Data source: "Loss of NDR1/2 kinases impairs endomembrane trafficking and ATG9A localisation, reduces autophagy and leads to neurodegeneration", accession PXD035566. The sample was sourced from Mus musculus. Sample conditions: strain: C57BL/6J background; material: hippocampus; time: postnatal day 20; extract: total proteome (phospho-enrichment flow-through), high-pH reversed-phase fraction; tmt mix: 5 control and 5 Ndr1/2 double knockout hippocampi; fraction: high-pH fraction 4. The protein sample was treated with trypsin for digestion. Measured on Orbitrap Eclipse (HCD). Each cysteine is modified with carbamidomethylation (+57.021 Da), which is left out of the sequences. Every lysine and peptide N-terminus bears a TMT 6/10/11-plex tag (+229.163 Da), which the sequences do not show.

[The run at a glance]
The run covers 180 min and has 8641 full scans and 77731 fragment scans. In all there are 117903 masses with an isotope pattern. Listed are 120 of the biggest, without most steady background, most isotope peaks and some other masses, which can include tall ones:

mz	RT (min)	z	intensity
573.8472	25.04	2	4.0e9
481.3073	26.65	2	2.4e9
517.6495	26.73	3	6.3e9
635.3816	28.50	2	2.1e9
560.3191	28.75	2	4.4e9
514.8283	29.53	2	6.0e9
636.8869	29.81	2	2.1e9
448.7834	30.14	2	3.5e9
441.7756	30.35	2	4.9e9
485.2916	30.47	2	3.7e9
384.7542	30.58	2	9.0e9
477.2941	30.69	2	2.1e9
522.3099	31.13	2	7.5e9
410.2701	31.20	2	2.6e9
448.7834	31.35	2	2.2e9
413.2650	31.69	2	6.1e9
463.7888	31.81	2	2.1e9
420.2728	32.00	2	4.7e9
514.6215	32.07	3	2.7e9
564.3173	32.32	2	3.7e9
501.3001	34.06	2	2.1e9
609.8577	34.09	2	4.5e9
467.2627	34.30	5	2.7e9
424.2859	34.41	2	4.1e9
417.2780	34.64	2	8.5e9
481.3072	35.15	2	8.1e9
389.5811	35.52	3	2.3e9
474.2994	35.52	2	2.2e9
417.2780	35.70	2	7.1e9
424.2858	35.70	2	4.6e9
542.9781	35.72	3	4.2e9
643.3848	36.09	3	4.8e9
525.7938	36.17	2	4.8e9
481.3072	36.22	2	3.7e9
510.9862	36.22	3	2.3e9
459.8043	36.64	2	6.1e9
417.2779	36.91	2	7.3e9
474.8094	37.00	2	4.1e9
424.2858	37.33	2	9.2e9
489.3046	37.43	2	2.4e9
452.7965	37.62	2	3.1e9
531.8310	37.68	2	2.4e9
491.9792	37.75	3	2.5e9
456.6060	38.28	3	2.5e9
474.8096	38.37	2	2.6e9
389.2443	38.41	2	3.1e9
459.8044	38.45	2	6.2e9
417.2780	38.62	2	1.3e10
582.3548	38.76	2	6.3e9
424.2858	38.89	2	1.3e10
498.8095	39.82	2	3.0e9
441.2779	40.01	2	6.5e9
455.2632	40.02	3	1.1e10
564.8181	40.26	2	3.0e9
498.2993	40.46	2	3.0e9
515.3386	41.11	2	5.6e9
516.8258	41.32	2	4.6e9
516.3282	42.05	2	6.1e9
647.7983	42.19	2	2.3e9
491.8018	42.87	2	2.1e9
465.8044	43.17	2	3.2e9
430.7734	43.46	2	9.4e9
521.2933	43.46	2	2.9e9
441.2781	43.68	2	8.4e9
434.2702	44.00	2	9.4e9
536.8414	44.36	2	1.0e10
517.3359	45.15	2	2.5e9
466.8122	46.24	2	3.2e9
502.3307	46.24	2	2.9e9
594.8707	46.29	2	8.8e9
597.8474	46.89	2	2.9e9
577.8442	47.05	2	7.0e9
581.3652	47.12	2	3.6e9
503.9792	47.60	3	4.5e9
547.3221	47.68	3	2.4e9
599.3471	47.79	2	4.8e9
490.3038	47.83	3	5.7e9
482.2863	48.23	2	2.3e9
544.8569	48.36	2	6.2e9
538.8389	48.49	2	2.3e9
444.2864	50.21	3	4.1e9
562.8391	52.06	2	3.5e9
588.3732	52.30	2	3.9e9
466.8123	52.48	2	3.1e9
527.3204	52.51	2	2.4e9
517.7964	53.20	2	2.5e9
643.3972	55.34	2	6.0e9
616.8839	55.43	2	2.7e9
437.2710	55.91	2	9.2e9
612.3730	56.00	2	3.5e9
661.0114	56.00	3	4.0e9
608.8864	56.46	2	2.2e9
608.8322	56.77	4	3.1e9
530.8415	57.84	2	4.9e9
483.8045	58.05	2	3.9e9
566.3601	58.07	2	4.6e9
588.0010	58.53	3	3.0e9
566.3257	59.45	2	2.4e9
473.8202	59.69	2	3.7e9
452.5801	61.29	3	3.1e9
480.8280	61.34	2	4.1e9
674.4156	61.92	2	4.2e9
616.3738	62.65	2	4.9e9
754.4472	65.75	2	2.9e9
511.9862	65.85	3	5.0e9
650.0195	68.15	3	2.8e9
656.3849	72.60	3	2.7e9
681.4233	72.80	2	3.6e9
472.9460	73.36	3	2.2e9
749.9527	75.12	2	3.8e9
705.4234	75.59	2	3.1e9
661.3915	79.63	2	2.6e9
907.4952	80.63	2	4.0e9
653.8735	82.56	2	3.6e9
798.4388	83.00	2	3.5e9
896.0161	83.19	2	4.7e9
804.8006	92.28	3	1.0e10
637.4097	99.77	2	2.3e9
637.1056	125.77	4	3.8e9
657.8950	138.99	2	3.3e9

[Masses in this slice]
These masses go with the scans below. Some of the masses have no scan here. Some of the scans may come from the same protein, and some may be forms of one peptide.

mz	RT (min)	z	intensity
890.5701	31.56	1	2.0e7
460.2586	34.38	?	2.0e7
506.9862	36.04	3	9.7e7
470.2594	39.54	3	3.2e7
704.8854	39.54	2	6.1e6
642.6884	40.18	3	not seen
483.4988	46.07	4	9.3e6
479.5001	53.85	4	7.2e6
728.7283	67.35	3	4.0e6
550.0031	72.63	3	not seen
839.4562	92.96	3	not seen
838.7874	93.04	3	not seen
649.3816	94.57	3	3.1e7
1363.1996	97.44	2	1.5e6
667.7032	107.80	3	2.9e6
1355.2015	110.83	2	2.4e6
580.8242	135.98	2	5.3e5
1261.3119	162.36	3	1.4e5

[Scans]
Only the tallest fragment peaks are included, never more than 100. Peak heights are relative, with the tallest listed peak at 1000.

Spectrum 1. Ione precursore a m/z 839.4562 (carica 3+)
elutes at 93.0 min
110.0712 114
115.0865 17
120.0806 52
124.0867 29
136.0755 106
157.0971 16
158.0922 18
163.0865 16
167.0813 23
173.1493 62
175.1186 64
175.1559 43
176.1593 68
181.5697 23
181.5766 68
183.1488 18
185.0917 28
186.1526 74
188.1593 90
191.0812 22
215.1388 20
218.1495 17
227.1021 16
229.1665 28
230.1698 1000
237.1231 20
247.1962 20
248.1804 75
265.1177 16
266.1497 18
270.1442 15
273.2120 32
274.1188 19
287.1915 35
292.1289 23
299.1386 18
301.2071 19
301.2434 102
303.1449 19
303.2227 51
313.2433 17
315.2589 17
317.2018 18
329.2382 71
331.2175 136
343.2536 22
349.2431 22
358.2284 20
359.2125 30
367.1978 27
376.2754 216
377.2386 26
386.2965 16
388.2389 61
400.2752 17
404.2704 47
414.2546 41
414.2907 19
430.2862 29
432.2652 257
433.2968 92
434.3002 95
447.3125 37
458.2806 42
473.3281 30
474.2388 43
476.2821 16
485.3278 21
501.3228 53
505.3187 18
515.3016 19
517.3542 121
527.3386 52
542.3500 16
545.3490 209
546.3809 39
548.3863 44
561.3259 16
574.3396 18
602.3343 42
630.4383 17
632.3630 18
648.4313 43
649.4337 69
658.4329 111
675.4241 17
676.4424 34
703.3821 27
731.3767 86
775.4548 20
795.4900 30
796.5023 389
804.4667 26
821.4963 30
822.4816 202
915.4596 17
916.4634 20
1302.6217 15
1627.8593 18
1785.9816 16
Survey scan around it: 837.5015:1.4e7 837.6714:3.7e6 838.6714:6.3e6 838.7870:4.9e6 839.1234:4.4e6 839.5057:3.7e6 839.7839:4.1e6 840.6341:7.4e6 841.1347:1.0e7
Assigned peaks: y1 +K = 376.2754 | y2 +A = 447.3125 | y3 +V = 546.3809 | y4 +E = 675.4241 | y5 +E = 804.4667 | b1 +V = 329.2382 | b2 +E = 458.2806 | b3 +G = 515.3016 | b4 +S = 602.3343 | b5 +E = 731.3767 | b7 +PS = 915.4596 | a1 = 301.2434 | a2 = 430.2862 | a4 = 574.3396 | a5 = 703.3821 | imm Y = 136.0755 | cleaved tag = 230.1698 | b7 iso1 = 916.4634
Leading candidate: VEGSEPSVTYYRLEEVAK via the M+2 peak
Chance of being right: 90%
Protein: Cytochrome b5 type B (Cyb5b, Q9CQX2)

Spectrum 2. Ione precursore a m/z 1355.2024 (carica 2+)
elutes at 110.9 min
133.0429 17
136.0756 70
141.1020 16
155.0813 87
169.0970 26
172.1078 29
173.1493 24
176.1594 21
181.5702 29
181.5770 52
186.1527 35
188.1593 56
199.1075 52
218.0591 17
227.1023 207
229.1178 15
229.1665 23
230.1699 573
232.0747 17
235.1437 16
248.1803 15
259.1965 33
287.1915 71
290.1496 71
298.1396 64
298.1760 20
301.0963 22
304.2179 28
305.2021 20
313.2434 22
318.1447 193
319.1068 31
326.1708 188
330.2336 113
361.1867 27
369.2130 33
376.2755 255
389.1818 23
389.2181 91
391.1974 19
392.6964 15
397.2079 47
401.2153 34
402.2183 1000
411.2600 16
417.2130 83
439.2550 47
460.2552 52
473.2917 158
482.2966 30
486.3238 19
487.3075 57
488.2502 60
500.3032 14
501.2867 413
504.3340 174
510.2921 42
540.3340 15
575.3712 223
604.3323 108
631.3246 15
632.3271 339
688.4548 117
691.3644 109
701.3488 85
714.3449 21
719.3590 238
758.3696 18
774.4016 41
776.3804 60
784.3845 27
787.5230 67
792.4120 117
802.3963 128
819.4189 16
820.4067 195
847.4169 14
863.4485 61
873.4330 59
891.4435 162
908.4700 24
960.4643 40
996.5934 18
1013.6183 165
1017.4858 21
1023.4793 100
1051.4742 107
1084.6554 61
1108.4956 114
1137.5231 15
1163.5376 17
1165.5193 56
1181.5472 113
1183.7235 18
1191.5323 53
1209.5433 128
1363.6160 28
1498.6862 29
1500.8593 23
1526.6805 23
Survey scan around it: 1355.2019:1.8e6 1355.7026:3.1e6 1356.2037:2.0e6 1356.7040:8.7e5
Assigned peaks: y1 +K = 376.2755 | y2 +Q = 504.3340 | y3 +A = 575.3712 | y4 +L = 688.4548 | y5 +V = 787.5230 | y7 +PE = 1013.6183 | y8 +A = 1084.6554 | y9 +V = 1183.7235 | y12 +PGY = 1500.8593 | b1 +G = 287.1915 | b2 +D = 402.2183 | b3 +V = 501.2867 | b4 +M = 632.3271 | b5 +S = 719.3590 | b6 +T = 820.4067 | b7 +A = 891.4435 | b8 +C = 1051.4742 | b9 +G = 1108.4956 | b10 +T = 1209.5433 | b12 +PG = 1363.6160 | b13 +Y = 1526.6805 | y2-H2O = 486.3238 | y2-NH3 = 487.3075 | y7-NH3 = 996.5934 | b5-H2O = 701.3488 | b6-H2O = 802.3963 | b7-H2O = 873.4330 | b10-H2O = 1191.5323 | a1 = 259.1965 | a3 = 473.2917 | a4 = 604.3323 | a5 = 691.3644 | a6 = 792.4120 | a7 = 863.4485 | a8 = 1023.4793 | a10 = 1181.5472 | a13 = 1498.6862 | internal-AP-CO = 141.1020 | internal-PG = 155.0813 | internal-AP = 169.0970 | internal-TP = 199.1075 | internal-CG = 218.0591 | internal-PE = 227.1023 | internal-EV = 229.1178 | internal-AC = 232.0747 | internal-APE = 298.1396 | internal-CGT-H2O = 301.0963 | internal-PGY = 318.1447 | internal-CGT = 319.1068 | internal-PEV = 326.1708 | internal-GYVA = 391.1974 | internal-VAPE = 397.2079 | internal-PGYV = 417.2130 | internal-PEVL = 439.2550 | internal-PGYVA = 488.2502 | internal-PEVLA = 510.2921 | imm C(cam) = 133.0429 | imm Y = 136.0756 | cleaved tag = 230.1699
Leading candidate: GDVMSTACGTPGYVAPEVLAQK
Chance of being right: 99%
Protein: Calcium/calmodulin-dependent protein kinase type 1D (Camk1d, Q8BW96)

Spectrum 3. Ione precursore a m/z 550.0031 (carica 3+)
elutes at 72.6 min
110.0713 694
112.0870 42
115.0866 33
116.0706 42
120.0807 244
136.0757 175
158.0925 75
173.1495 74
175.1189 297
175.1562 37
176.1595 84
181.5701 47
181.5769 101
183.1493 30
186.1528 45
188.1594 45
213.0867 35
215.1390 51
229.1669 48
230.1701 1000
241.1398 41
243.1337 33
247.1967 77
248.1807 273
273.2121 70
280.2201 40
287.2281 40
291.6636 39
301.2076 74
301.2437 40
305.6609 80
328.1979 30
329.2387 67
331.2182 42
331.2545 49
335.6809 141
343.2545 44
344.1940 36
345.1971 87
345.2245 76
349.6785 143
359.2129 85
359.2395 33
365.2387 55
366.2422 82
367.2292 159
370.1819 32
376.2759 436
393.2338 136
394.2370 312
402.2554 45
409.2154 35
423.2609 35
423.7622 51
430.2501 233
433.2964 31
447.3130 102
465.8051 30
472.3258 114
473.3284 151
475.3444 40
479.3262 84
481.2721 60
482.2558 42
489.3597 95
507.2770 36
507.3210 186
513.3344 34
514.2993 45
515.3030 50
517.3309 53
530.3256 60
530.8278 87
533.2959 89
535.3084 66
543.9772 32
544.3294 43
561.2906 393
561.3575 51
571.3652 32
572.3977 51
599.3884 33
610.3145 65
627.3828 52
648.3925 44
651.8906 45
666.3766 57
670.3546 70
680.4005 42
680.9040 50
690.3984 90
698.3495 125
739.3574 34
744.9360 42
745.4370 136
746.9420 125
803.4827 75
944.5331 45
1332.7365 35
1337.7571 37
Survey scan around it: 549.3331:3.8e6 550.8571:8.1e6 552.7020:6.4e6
Assigned peaks: -
Leading candidate: none found

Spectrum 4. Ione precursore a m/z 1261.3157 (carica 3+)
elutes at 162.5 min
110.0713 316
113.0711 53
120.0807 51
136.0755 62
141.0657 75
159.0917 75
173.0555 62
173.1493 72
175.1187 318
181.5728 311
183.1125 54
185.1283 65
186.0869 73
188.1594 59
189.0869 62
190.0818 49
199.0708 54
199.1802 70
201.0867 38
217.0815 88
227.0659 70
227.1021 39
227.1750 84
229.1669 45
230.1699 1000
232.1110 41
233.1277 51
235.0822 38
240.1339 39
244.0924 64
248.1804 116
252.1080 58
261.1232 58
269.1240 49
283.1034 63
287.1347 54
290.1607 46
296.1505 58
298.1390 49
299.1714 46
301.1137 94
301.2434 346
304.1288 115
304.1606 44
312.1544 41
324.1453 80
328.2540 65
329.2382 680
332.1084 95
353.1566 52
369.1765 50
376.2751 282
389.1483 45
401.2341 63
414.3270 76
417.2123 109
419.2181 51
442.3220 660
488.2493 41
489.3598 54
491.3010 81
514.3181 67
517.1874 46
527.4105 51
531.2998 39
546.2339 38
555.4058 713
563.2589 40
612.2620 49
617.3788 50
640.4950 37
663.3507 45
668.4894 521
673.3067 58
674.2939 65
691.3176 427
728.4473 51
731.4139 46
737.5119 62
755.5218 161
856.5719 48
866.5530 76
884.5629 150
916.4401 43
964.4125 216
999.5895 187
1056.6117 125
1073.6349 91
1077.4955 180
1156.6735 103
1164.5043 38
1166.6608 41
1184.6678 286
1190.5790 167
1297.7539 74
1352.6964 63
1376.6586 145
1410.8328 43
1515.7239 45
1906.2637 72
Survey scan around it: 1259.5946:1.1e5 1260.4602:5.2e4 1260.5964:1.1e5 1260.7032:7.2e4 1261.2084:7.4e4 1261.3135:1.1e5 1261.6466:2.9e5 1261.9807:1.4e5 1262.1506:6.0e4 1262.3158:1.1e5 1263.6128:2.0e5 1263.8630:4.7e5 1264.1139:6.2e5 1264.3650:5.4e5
Assigned peaks: y1 +R = 175.1187 | y2 +E = 304.1606 | y4 +CV = 563.2589 | y5 +Q = 691.3176 | y8 +GTD = 964.4125 | y9 +I = 1077.4955 | y10 +L = 1190.5790 | y11 +W = 1376.6586 | b1 +V = 329.2382 | b2 +L = 442.3220 | b3 +L = 555.4058 | b4 +L = 668.4894 | b5 +S = 755.5218 | b6 +E = 884.5629 | b7 +D = 999.5895 | b8 +G = 1056.6117 | b9 +Q = 1184.6678 | b10 +I = 1297.7539 | b11 +L = 1410.8328 | y2-NH3 = 287.1347 | y4-NH3 = 546.2339 | y5-H2O = 673.3067 | y5-NH3 = 674.2939 | b5-H2O = 737.5119 | b6-H2O = 866.5530 | b9-H2O = 1166.6608 | a1 = 301.2434 | a2 = 414.3270 | a3 = 527.4105 | a4 = 640.4950 | a6 = 856.5719 | a9 = 1156.6735 | internal-DG = 173.0555 | internal-LA = 185.1283 | internal-GQ = 186.0869 | internal-ST = 189.0869 | internal-SE-H2O = 199.0708 | internal-LL-CO = 199.1802 | internal-AE = 201.0867 | internal-SE = 217.0815 | internal-LL = 227.1750 | internal-DQ = 244.0924 | internal-NH = 252.1080 | internal-HW-CO = 296.1505 | internal-GQI = 299.1714 | internal-DGQ = 301.1137 | internal-HW = 324.1453 | internal-SED = 332.1084 | internal-TNH = 353.1566 | internal-CVE = 389.1483 | imm H = 110.0713 | imm W = 159.0917 | cleaved tag = 230.1699
Leading candidate: VLLLSEDGQILAEADGLSTNHWLIGTDQCVER
Chance of being right: 99%
Protein: N-acetyl-D-glucosamine kinase (Nagk, Q9QZ08)

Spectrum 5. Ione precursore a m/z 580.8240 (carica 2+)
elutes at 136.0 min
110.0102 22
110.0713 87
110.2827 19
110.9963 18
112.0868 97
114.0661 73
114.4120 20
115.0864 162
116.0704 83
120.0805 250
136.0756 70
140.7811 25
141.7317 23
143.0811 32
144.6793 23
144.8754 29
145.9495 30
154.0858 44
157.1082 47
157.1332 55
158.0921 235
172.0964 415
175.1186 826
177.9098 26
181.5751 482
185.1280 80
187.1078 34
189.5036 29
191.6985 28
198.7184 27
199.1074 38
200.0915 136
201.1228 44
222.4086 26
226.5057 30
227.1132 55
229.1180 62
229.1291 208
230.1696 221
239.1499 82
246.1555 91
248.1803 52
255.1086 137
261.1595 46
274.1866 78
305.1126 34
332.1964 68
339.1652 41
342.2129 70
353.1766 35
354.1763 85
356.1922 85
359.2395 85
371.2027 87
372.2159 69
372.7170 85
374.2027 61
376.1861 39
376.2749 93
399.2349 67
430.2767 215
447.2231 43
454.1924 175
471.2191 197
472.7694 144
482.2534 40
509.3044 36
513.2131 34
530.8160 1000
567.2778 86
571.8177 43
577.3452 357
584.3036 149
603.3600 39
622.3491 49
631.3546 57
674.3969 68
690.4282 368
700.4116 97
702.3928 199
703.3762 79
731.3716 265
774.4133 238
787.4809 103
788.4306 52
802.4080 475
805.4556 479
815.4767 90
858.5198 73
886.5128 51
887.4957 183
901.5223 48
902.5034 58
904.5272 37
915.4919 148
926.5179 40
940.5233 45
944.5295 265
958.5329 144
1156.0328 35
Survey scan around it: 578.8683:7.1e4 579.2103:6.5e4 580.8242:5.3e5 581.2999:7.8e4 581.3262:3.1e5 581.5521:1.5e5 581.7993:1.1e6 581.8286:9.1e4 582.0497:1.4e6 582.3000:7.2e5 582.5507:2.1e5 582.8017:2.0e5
Assigned peaks: -
Leading candidate: no peptide assigned

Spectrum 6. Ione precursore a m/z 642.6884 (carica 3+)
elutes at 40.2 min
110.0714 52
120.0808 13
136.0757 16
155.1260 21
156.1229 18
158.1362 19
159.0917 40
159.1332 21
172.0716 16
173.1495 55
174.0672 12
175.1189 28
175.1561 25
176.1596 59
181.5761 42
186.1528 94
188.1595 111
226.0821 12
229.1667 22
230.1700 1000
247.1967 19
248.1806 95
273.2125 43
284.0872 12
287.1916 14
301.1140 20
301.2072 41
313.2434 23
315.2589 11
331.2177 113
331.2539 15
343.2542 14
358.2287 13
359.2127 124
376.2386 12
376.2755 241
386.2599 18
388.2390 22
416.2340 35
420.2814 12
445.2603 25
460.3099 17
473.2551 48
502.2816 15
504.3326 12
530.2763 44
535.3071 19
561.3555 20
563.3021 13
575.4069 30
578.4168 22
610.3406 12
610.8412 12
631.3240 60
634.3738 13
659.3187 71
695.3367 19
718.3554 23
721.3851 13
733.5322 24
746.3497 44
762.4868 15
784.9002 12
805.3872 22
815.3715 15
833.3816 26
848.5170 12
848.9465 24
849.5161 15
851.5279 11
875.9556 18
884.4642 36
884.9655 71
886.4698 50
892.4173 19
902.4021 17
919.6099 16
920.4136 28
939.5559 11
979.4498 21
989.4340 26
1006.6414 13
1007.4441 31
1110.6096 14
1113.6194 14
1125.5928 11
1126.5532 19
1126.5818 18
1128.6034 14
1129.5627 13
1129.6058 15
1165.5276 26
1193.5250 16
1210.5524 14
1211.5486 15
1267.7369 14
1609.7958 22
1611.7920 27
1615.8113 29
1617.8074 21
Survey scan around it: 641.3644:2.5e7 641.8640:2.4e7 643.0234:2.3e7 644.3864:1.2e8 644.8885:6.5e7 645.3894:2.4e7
Assigned peaks: y1 +K = 376.2755 | y2 +K = 733.5322 | y3 +W = 919.6099 | y3 2+ = 460.3099 | y4 +S = 1006.6414 | y7 +SSS = 1267.7369 | y7 2+ = 634.3738 | b1 +E = 359.2127 | b2 +N = 473.2551 | b3 +G = 530.2763 | b4 +E = 659.3187 | b5 +S = 746.3497 | b6 +S = 833.3816 | b7 +S = 920.4136 | b8 +S = 1007.4441 | b9 +W = 1193.5250 | b6-H2O = 815.3715 | b7-H2O = 902.4021 | b8-H2O = 989.4340 | a1 = 331.2177 | a2 = 445.2603 | a3 = 502.2816 | a4 = 631.3240 | a5 = 718.3554 | a6 = 805.3872 | a7 = 892.4173 | a8 = 979.4498 | a9 = 1165.5276 | internal-NGE = 301.1140 | imm W = 159.0917 | cleaved tag = 230.1700
Leading candidate: ENGESSSSWKK
Chance of being right: 99%
Protein: Calcium/calmodulin-dependent protein kinase type 1D (Camk1d, Q8BW96)

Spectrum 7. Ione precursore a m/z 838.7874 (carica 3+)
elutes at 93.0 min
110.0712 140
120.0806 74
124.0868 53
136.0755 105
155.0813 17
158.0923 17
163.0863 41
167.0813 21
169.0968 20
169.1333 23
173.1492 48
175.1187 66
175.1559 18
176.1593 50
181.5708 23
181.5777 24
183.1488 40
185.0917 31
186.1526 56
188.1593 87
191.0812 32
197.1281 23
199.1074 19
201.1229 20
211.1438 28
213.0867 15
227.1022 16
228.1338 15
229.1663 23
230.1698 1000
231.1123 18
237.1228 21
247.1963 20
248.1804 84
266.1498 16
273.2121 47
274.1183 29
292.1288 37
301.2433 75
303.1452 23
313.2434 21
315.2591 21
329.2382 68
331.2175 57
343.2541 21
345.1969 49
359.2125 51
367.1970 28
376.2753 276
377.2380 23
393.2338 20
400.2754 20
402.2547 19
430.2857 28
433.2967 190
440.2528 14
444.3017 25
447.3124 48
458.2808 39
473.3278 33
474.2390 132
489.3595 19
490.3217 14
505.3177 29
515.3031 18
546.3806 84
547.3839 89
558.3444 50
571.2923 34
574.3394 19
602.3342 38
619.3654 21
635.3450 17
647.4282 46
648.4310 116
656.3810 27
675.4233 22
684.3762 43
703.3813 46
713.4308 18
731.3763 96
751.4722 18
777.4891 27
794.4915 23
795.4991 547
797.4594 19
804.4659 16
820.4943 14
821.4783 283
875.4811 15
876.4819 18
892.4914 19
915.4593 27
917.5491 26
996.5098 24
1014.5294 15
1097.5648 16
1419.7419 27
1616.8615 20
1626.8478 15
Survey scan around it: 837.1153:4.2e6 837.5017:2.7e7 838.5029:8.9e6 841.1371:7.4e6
Assigned peaks: y1 +K = 376.2753 | y2 +A = 447.3124 | y3 +V = 546.3806 | y4 +E = 675.4233 | y5 +E = 804.4659 | y6 +L = 917.5491 | y13 2+ = 892.4914 | b1 +V = 329.2382 | b2 +E = 458.2808 | b3 +G = 515.3031 | b4 +S = 602.3342 | b5 +E = 731.3763 | b7 +PS = 915.4593 | b8 +V = 1014.5294 | b8-H2O = 996.5098 | b9-H2O = 1097.5648 | a1 = 301.2433 | a2 = 430.2857 | a4 = 574.3394 | a5 = 703.3813 | imm Y = 136.0755 | cleaved tag = 230.1698
Leading candidate: VEGSEPSVTYYRLEEVAK
Chance of being right: 99%
Protein: Cytochrome b5 type B (Cyb5b, Q9CQX2)

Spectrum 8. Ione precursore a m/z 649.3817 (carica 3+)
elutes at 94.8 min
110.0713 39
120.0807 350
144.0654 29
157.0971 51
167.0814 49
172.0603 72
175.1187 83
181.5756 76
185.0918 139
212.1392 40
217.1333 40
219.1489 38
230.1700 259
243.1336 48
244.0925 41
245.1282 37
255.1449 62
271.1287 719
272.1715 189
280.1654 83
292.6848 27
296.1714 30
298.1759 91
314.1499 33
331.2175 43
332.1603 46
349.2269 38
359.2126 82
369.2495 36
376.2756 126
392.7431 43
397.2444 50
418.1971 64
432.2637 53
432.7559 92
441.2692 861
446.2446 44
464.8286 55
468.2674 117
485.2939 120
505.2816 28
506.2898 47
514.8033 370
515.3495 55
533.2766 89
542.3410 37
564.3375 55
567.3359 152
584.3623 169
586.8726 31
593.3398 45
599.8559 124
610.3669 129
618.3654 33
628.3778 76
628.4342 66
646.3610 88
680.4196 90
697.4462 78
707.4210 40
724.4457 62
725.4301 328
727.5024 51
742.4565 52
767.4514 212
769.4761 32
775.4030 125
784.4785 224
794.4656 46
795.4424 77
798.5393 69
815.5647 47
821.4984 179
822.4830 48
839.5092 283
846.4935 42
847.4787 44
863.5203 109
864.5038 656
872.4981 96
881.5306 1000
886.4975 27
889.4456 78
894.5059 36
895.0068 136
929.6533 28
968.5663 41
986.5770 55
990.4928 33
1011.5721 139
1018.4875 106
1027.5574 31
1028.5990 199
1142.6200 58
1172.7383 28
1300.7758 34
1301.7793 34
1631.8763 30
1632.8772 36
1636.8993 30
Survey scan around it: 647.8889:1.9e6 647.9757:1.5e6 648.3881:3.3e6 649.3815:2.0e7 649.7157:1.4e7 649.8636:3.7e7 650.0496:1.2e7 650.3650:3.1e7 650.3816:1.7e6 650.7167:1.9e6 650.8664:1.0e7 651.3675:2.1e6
Assigned peaks: y1 +K = 376.2756 | y5 = 815.5647 | y6 2+ +I = 464.8286 | y9 +ENE = 1300.7758 | y12 2+ +SSI = 794.4656 | b1 +E = 359.2126 | b2 +S = 446.2446 | b3 +S = 533.2766 | b4 +I = 646.3610 | b5 +E = 775.4030 | b6 +N = 889.4456 | b7 +E = 1018.4875 | y2-NH3 = 515.3495 | y3-NH3 = 628.4342 | y4-NH3 = 727.5024 | y5-NH3 = 798.5393 | a1 = 331.2175 | a3 = 505.2816 | a4 = 618.3654 | a7 = 990.4928 | cleaved tag = 230.1700 | y9 iso1 = 1301.7793
Leading candidate: ESSIENEIAVLRK
Chance of being right: 90%
Protein: Calcium/calmodulin-dependent protein kinase type 1D (Camk1d, Q8BW96)

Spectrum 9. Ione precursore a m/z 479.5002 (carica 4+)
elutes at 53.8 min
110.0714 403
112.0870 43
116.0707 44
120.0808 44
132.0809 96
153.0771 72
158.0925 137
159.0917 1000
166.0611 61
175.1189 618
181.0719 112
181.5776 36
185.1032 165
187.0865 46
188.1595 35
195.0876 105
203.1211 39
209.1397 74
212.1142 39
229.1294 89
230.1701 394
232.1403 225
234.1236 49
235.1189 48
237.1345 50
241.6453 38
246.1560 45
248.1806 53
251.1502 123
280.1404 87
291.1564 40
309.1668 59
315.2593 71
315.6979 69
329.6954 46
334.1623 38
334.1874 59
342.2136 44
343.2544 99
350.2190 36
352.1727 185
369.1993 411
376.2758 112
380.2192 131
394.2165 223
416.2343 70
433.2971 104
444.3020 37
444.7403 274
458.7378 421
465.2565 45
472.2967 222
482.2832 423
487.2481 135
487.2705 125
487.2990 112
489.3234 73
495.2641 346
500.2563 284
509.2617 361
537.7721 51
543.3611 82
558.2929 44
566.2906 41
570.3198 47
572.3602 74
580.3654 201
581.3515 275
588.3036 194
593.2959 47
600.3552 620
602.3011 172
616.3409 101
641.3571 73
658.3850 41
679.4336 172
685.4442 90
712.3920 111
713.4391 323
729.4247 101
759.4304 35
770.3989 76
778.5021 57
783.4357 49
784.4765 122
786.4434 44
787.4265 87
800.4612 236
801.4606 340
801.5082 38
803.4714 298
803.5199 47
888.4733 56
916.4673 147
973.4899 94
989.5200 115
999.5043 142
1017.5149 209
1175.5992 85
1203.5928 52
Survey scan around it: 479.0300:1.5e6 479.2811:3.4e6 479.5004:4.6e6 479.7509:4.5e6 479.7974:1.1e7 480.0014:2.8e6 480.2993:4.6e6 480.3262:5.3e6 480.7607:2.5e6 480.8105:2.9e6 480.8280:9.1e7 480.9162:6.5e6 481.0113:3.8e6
Assigned peaks: y1 +R = 175.1189 | y2 +G = 232.1403 | y3 +H = 369.1993 | y3 2+ = 185.1032 | y4 +I = 482.2832 | y4 2+ = 241.6453 | y5 +V = 581.3515 | y6 +M = 712.3920 | b4 = 658.3850 | b4 2+ = 329.6954 | b5 +E = 787.4265 | b5 2+ = 394.2165 | b6 +E = 916.4673 | b6 2+ = 458.7378 | b7 +T = 1017.5149 | b7 2+ = 509.2617 | b8 +W = 1203.5928 | b8 2+ = 602.3011 | y1-NH3 = 158.0925 | y3-NH3 = 352.1727 | y4-NH3 = 465.2565 | b3-NH3 = 570.3198 | b4-NH3 = 641.3571 | b5-NH3 = 770.3989 | b8-H2O 2+ = 593.2959 | a5 = 759.4304 | a6 = 888.4733 | a7 = 989.5200 | a8 = 1175.5992 | internal-HG = 195.0876 | internal-IH = 251.1502 | internal-VIH = 350.2190 | imm H = 110.0714 | imm R-NH3 = 112.0870 | imm W = 159.0917 | cleaved tag = 230.1701
Leading candidate: RNSAEETWMVIHGR
Chance of being right: 99%
Protein: Cytochrome b5 type B (Cyb5b, Q9CQX2)

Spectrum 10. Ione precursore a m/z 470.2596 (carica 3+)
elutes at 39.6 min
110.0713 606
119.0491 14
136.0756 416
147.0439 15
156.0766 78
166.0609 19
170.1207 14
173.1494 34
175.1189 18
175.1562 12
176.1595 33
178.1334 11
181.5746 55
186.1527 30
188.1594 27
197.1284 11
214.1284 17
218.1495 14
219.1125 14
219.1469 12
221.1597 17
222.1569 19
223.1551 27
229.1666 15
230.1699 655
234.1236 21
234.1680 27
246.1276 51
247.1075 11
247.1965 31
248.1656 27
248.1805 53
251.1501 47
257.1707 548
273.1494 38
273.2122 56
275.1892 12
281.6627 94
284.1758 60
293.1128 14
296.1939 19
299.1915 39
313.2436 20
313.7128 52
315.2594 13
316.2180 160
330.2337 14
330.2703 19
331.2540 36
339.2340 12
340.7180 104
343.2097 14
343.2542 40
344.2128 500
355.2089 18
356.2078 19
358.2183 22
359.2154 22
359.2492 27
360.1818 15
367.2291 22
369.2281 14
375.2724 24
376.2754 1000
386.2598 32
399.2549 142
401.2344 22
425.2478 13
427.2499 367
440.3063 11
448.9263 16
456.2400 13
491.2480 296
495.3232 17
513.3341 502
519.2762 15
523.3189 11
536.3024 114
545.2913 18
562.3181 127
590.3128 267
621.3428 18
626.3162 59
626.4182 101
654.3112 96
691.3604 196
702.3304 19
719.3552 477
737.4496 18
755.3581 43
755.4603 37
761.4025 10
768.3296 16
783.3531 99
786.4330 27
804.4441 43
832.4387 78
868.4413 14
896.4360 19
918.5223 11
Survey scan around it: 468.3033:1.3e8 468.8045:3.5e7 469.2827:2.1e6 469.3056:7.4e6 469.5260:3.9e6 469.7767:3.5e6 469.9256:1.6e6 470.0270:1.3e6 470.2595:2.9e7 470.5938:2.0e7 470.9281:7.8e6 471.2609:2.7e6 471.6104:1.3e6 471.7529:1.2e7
Assigned peaks: y1 +K = 376.2754 | y2 +H = 513.3341 | y2 2+ = 257.1707 | y3 +L = 626.4182 | y3 2+ = 313.7128 | y4 +E = 755.4603 | y5 +Y = 918.5223 | b1 +N = 344.2128 | b2 +M[Oxidation] = 491.2480 | b3 +Y = 654.3112 | b4 +E = 783.3531 | b5 +L = 896.4360 | y1-NH3 = 359.2492 | y2-H2O = 495.3232 | y4-H2O = 737.4496 | y4-H2O 2+ = 369.2281 | b2-CH4SO = 427.2499 | b3-CH4SO = 590.3128 | b4-CH4SO = 719.3552 | b5-CH4SO = 832.4387 | a1 = 316.2180 | a3 = 626.3162 | a4 = 755.3581 | a5 = 868.4413 | p-CH4SO 3+ = 448.9263 | internal-LH-CO = 223.1551 | internal-LH = 251.1501 | internal-YE = 293.1128 | imm H = 110.0713 | imm Y = 136.0756 | cleaved tag = 230.1699
Leading candidate: NM[Oxidation]YELHK
Chance of being right: 99%
Protein: Eukaryotic translation initiation factor 3 subunit F (Eif3f, Q9DCH4)

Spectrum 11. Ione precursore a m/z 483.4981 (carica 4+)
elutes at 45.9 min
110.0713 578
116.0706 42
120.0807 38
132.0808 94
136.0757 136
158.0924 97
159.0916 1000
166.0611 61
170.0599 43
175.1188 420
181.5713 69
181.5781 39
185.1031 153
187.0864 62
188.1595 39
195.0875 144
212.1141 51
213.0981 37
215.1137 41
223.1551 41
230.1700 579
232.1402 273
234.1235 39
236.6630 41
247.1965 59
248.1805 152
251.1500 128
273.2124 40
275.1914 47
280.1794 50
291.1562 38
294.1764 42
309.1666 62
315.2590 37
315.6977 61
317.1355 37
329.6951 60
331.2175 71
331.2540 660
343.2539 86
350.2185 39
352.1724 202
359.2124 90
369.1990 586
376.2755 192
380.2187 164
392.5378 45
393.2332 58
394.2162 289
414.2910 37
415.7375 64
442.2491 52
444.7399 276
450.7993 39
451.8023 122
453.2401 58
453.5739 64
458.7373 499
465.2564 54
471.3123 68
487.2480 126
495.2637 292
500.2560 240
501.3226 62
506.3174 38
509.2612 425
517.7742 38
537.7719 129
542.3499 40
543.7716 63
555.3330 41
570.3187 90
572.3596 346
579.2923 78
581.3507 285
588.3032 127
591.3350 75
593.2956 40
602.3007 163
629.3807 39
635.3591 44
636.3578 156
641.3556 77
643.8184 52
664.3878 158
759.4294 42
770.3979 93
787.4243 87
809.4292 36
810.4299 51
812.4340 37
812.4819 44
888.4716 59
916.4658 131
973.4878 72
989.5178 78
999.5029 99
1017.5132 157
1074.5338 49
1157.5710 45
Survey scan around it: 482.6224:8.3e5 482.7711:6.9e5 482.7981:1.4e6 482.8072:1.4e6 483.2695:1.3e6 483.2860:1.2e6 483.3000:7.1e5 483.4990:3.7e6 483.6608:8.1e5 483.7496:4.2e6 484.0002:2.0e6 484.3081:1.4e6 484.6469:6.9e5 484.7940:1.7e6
Compared with scan 9, the neutral mass is about 15.99 Da heavier. The peaks in common include that scan's b7, b7 2+, b8 2+, y1, y2, y3, y3 2+ and y5.
Assigned peaks: y1 +R = 175.1188 | y2 +G = 232.1402 | y3 +H = 369.1990 | y3 2+ = 185.1031 | y5 +VI = 581.3507 | b3 2+ +RNS = 294.1764 | b4 2+ +A = 329.6951 | b5 +E = 787.4243 | b5 2+ = 394.2162 | b6 +E = 916.4658 | b6 2+ = 458.7373 | b7 +T = 1017.5132 | b7 2+ = 509.2612 | b8 2+ +W = 602.3007 | y1-NH3 = 158.0924 | y2-NH3 = 215.1137 | y3-NH3 = 352.1724 | y4-NH3 = 465.2564 | y6-CH4SO = 664.3878 | b3-NH3 = 570.3187 | b4-NH3 = 641.3556 | b5-NH3 = 770.3979 | b7-H2O = 999.5029 | b7-H2O 2+ = 500.2560 | b8-H2O 2+ = 593.2956 | a5 = 759.4294 | a6 = 888.4716 | a7 = 989.5178 | internal-HG = 195.0875 | internal-IH-CO = 223.1551 | internal-IH = 251.1500 | internal-VIH = 350.2185 | imm H = 110.0713 | imm W = 159.0916 | cleaved tag = 230.1700
Leading candidate: RNSAEETWM[Oxidation]VIHGR
Chance of being right: 99%
Protein: Cytochrome b5 type B (Cyb5b, Q9CQX2)

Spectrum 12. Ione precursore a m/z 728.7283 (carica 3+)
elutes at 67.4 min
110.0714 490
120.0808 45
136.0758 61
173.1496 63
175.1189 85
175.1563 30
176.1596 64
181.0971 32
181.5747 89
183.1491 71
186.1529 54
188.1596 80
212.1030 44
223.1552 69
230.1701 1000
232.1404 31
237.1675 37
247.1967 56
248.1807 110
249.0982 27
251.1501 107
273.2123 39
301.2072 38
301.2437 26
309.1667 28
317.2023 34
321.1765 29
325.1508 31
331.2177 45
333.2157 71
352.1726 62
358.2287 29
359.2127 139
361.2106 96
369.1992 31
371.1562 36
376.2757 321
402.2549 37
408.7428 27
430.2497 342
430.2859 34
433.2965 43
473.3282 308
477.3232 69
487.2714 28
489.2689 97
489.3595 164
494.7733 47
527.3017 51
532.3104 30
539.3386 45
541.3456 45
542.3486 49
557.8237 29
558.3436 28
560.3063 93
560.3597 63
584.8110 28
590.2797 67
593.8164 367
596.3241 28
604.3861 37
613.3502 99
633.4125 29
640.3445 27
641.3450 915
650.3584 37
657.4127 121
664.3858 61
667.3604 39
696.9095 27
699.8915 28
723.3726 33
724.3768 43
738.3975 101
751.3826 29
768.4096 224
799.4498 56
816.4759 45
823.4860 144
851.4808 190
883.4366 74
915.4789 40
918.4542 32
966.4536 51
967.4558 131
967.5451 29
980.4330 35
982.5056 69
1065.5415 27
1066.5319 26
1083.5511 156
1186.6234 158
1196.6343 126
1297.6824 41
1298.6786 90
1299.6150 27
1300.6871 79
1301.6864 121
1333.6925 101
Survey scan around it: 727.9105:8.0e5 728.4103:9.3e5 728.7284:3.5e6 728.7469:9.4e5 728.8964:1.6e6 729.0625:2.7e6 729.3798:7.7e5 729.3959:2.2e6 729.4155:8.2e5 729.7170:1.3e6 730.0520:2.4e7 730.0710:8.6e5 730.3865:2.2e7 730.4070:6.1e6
Assigned peaks: y1 +R = 175.1189 | y2 +G = 232.1404 | y3 +H = 369.1992 | y6 +GLQ = 667.3604 | y7 +T = 768.4096 | y8 +D = 883.4366 | y9 +V = 982.5056 | y10 +T = 1083.5511 | y11 +L = 1196.6343 | y12 +H = 1333.6925 | b1 +E = 359.2127 | b2 +A = 430.2497 | b3 +P = 527.3017 | b4 +N = 641.3450 | b5 +P = 738.3975 | b6 +I = 851.4808 | b7 2+ +H = 494.7733 | y3-NH3 = 352.1726 | y7-NH3 = 751.3826 | y10-H2O = 1065.5415 | y10-NH3 = 1066.5319 | a1 = 331.2177 | a2 = 402.2549 | a4 = 613.3502 | a6 = 823.4860 | imm H = 110.0714 | cleaved tag = 230.1701
Leading candidate: EAPNPIHLTVDTGLQHGR
Chance of being right: 99%
Protein: Eukaryotic translation initiation factor 3 subunit F (Eif3f, Q9DCH4)
Probable co-eluting peptide: MQAYQDIK/2 at m/z 727.91, with y1 = 376.2757 | b2 = 489.2689 | y2 = 489.3595 | b3 = 560.3063 | y3 = 604.3861 | b4 = 723.3726 | b6 = 966.4536

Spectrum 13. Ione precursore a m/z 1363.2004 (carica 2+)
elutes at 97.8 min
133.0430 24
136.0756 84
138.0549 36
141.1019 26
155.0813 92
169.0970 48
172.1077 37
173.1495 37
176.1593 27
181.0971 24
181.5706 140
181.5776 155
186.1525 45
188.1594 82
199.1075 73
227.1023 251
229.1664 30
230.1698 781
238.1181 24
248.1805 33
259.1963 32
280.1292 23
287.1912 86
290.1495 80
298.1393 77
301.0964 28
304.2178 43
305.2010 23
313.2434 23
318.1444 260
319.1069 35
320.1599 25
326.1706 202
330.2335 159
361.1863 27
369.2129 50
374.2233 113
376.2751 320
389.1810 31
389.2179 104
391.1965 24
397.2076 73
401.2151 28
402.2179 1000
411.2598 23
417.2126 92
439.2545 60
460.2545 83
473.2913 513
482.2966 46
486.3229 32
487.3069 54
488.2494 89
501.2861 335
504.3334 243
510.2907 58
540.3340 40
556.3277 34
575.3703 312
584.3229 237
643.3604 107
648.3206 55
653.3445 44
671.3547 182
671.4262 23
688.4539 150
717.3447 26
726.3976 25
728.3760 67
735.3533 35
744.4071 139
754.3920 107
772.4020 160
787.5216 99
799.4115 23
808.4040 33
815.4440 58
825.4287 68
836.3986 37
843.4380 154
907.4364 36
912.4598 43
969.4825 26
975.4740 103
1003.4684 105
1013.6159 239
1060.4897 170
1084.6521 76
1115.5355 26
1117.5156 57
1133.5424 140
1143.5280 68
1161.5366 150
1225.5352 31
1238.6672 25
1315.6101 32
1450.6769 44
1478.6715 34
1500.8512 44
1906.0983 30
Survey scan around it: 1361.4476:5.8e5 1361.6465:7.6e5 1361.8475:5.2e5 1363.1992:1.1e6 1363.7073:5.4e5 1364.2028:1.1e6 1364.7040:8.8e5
Relative to scan 2, the neutral mass is about 16.00 Da heavier. The peaks in common include that scan's y1, y2, y3, y4, y5, y7, y8 and y12. Shifted by that mass: scan 2's b4 to 648.3206, b5 to 735.3533, b6 to 836.3986, b7 to 907.4364, b10 to 1225.5352.
Assigned peaks: y1 +K = 376.2751 | y2 +Q = 504.3334 | y3 +A = 575.3703 | y4 +L = 688.4539 | y5 +V = 787.5216 | y7 +PE = 1013.6159 | y8 +A = 1084.6521 | y12 = 1500.8512 | b1 +G = 287.1912 | b2 +D = 402.2179 | b3 +V = 501.2861 | b4 +M[Oxidation] = 648.3206 | b5 +S = 735.3533 | b6 +T = 836.3986 | b7 +A = 907.4364 | b10 +CGT = 1225.5352 | y2-H2O = 486.3229 | y2-NH3 = 487.3069 | y4-NH3 = 671.4262 | b4-CH4SO = 584.3229 | b5-CH4SO = 671.3547 | b5-H2O = 717.3447 | b6-CH4SO = 772.4020 | b7-CH4SO = 843.4380 | b8-CH4SO = 1003.4684 | b9-CH4SO = 1060.4897 | b10-CH4SO = 1161.5366 | b12-CH4SO = 1315.6101 | b13-CH4SO = 1478.6715 | a1 = 259.1963 | a2 = 374.2233 | a3 = 473.2913 | a6 = 808.4040 | internal-APE-H2O = 280.1292 | internal-APE = 298.1393 | internal-CGT-H2O = 301.0964 | internal-PGY = 318.1444 | internal-CGT = 319.1069 | internal-GYV = 320.1599 | internal-PEV = 326.1706 | internal-GYVA = 391.1965 | internal-VAPE = 397.2076 | internal-PGYV = 417.2126 | internal-PEVL = 439.2545 | internal-PGYVA = 488.2494 | internal-PEVLA = 510.2907 | imm C(cam) = 133.0430 | imm Y = 136.0756 | cleaved tag = 230.1698
Leading candidate: GDVM[Oxidation]STACGTPGYVAPEVLAQK
Chance of being right: 99%
Protein: Calcium/calmodulin-dependent protein kinase type 1D (Camk1d, Q8BW96)

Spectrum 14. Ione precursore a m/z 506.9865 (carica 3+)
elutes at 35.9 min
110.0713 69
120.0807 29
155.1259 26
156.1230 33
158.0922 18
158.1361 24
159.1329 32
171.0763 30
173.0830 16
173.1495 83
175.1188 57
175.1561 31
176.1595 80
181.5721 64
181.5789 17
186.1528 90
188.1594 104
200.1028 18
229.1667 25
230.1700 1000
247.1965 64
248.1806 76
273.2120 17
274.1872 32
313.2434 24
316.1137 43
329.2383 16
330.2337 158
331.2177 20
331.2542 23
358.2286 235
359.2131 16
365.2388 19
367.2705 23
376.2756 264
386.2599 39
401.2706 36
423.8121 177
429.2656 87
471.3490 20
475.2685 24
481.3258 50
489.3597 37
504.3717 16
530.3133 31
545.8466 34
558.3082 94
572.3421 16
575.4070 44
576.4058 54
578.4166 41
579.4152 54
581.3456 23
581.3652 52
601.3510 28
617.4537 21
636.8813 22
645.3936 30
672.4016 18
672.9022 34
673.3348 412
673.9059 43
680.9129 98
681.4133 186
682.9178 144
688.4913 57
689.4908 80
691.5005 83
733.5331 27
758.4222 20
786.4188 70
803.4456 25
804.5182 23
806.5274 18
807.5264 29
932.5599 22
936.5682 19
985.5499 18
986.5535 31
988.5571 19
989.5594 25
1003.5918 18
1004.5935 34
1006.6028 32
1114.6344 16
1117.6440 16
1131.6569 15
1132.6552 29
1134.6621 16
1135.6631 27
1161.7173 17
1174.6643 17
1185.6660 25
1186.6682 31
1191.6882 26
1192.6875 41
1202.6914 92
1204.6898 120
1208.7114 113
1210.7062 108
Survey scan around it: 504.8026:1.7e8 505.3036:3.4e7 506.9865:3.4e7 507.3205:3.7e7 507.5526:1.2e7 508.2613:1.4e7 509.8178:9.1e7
Assigned peaks: y1 +K = 376.2756 | y2 +K = 733.5331 | y2 2+ = 367.2705 | y3 2+ +I = 423.8121 | y4 2+ +D = 481.3258 | y5 2+ +E = 545.8466 | y6 +A = 1161.7173 | y6 2+ = 581.3652 | b1 +Q = 358.2286 | b2 +A = 429.2656 | b3 +E = 558.3082 | b4 +D = 673.3348 | b5 +I = 786.4188 | b6 2+ +K = 572.3421 | a1 = 330.2337 | a2 = 401.2706 | a3 = 530.3133 | a5 = 758.4222 | internal-AED = 316.1137 | cleaved tag = 230.1700
Leading candidate: QAEDIKK
Chance of being right: 99%
Protein: Calcium/calmodulin-dependent protein kinase type 1D (Camk1d, Q8BW96)

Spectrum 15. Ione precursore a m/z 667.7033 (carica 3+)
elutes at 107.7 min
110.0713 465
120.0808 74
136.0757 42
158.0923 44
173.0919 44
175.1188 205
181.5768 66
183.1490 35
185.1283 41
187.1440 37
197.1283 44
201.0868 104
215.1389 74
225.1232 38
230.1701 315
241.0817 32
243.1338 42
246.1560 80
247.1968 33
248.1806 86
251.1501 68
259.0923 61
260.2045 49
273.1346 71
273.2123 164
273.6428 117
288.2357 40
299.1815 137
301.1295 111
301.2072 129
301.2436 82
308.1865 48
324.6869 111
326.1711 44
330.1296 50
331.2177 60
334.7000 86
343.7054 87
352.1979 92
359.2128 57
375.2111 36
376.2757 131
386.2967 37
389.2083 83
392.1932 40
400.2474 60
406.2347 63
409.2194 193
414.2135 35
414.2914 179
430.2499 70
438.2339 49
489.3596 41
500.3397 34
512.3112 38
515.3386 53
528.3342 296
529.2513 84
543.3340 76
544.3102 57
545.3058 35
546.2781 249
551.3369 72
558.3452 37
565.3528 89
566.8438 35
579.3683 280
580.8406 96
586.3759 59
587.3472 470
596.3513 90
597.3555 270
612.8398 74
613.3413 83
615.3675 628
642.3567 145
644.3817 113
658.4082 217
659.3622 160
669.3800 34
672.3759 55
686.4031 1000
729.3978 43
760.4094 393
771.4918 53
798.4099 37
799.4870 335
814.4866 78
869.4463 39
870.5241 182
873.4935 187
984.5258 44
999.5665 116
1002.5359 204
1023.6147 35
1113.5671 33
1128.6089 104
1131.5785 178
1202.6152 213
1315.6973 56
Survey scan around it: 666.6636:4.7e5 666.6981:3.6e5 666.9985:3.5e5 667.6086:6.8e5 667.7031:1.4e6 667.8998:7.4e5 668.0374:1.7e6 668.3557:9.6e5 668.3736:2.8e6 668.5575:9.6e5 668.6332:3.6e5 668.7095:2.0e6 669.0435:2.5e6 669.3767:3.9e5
Assigned peaks: y1 +R = 175.1188 | y2 +A = 246.1560 | y3 +Y = 409.2194 | y4 +H = 546.2781 | y4 2+ = 273.6428 | y5 +L = 659.3622 | y6 +T = 760.4094 | y7 +I = 873.4935 | y8 +E = 1002.5359 | y9 +E = 1131.5785 | y10 +A = 1202.6152 | y11 +L = 1315.6973 | b1 +A = 301.2072 | b2 +L = 414.2914 | b3 +N = 528.3342 | b4 +S = 615.3675 | b5 +A = 686.4031 | b6 +L = 799.4870 | b7 +A = 870.5241 | b8 +E = 999.5665 | b9 +E = 1128.6089 | y1-NH3 = 158.0923 | y3-NH3 = 392.1932 | y4-NH3 = 529.2513 | y8-H2O = 984.5258 | y9-H2O = 1113.5671 | b4-H2O = 597.3555 | b5-NH3 = 669.3800 | a1 = 273.2123 | a2 = 386.2967 | a3 = 500.3397 | a5 = 658.4082 | a6 = 771.4918 | internal-AE-CO = 173.0919 | internal-AL = 185.1283 | internal-IT-CO = 187.1440 | internal-IT-H2O = 197.1283 | internal-AE = 201.0868 | internal-IT = 215.1389 | internal-EI-H2O = 225.1232 | internal-EE-H2O = 241.0817 | internal-EI = 243.1338 | internal-LH = 251.1501 | internal-EE = 259.0923 | internal-HY-CO = 273.1346 | internal-HY = 301.1295 | internal-AEE = 330.1296 | internal-TLH = 352.1979 | internal-LHY = 414.2135 | imm H = 110.0713 | imm Y = 136.0757 | cleaved tag = 230.1701
Leading candidate: ALNSALAEEITLHYAR
Chance of being right: 99%
Protein: Protein phosphatase 1 regulatory subunit 3F (Ppp1r3f, Q9JIG4)

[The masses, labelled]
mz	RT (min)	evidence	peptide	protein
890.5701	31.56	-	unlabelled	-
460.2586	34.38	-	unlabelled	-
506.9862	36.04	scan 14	QAEDIKK	Camk1d
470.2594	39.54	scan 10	NM[Oxidation]YELHK	Eif3f
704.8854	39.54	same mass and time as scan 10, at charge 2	NM[Oxidation]YELHK	Eif3f
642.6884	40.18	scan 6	ENGESSSSWKK	Camk1d
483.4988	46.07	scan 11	RNSAEETWM[Oxidation]VIHGR	Cyb5b
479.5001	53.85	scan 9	RNSAEETWMVIHGR	Cyb5b
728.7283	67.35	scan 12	EAPNPIHLTVDTGLQHGR	Eif3f
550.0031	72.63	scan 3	unlabelled	-
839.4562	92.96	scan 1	VEGSEPSVTYYRLEEVAK via the M+2 peak	Cyb5b
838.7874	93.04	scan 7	VEGSEPSVTYYRLEEVAK	Cyb5b
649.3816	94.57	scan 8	ESSIENEIAVLRK	Camk1d
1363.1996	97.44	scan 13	GDVM[Oxidation]STACGTPGYVAPEVLAQK	Camk1d
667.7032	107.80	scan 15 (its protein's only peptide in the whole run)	ALNSALAEEITLHYAR	Ppp1r3f (rests on one peptide)
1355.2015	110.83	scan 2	GDVMSTACGTPGYVAPEVLAQK	Camk1d
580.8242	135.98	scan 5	unlabelled	-
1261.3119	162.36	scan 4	VLLLSEDGQILAEADGLSTNHWLIGTDQCVER	Nagk

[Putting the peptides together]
- Scans 1, 7, 9 and 11: 2 peptides of Cytochrome b5 type B (Cyb5b, Q9CQX2). These scans cover residues 13-44 of its 146 residues.
- Scans 2, 6, 8, 13 and 14: 4 peptides of Calcium/calmodulin-dependent protein kinase type 1D (Camk1d, Q8BW96). These scans cover residues 4-21, 63-75 and 175-196 of its 385 residues.
- Scans 10 and 12: 2 peptides of Eukaryotic translation initiation factor 3 subunit F (Eif3f, Q9DCH4). These scans cover residues 159-165 and 197-214 of its 361 residues.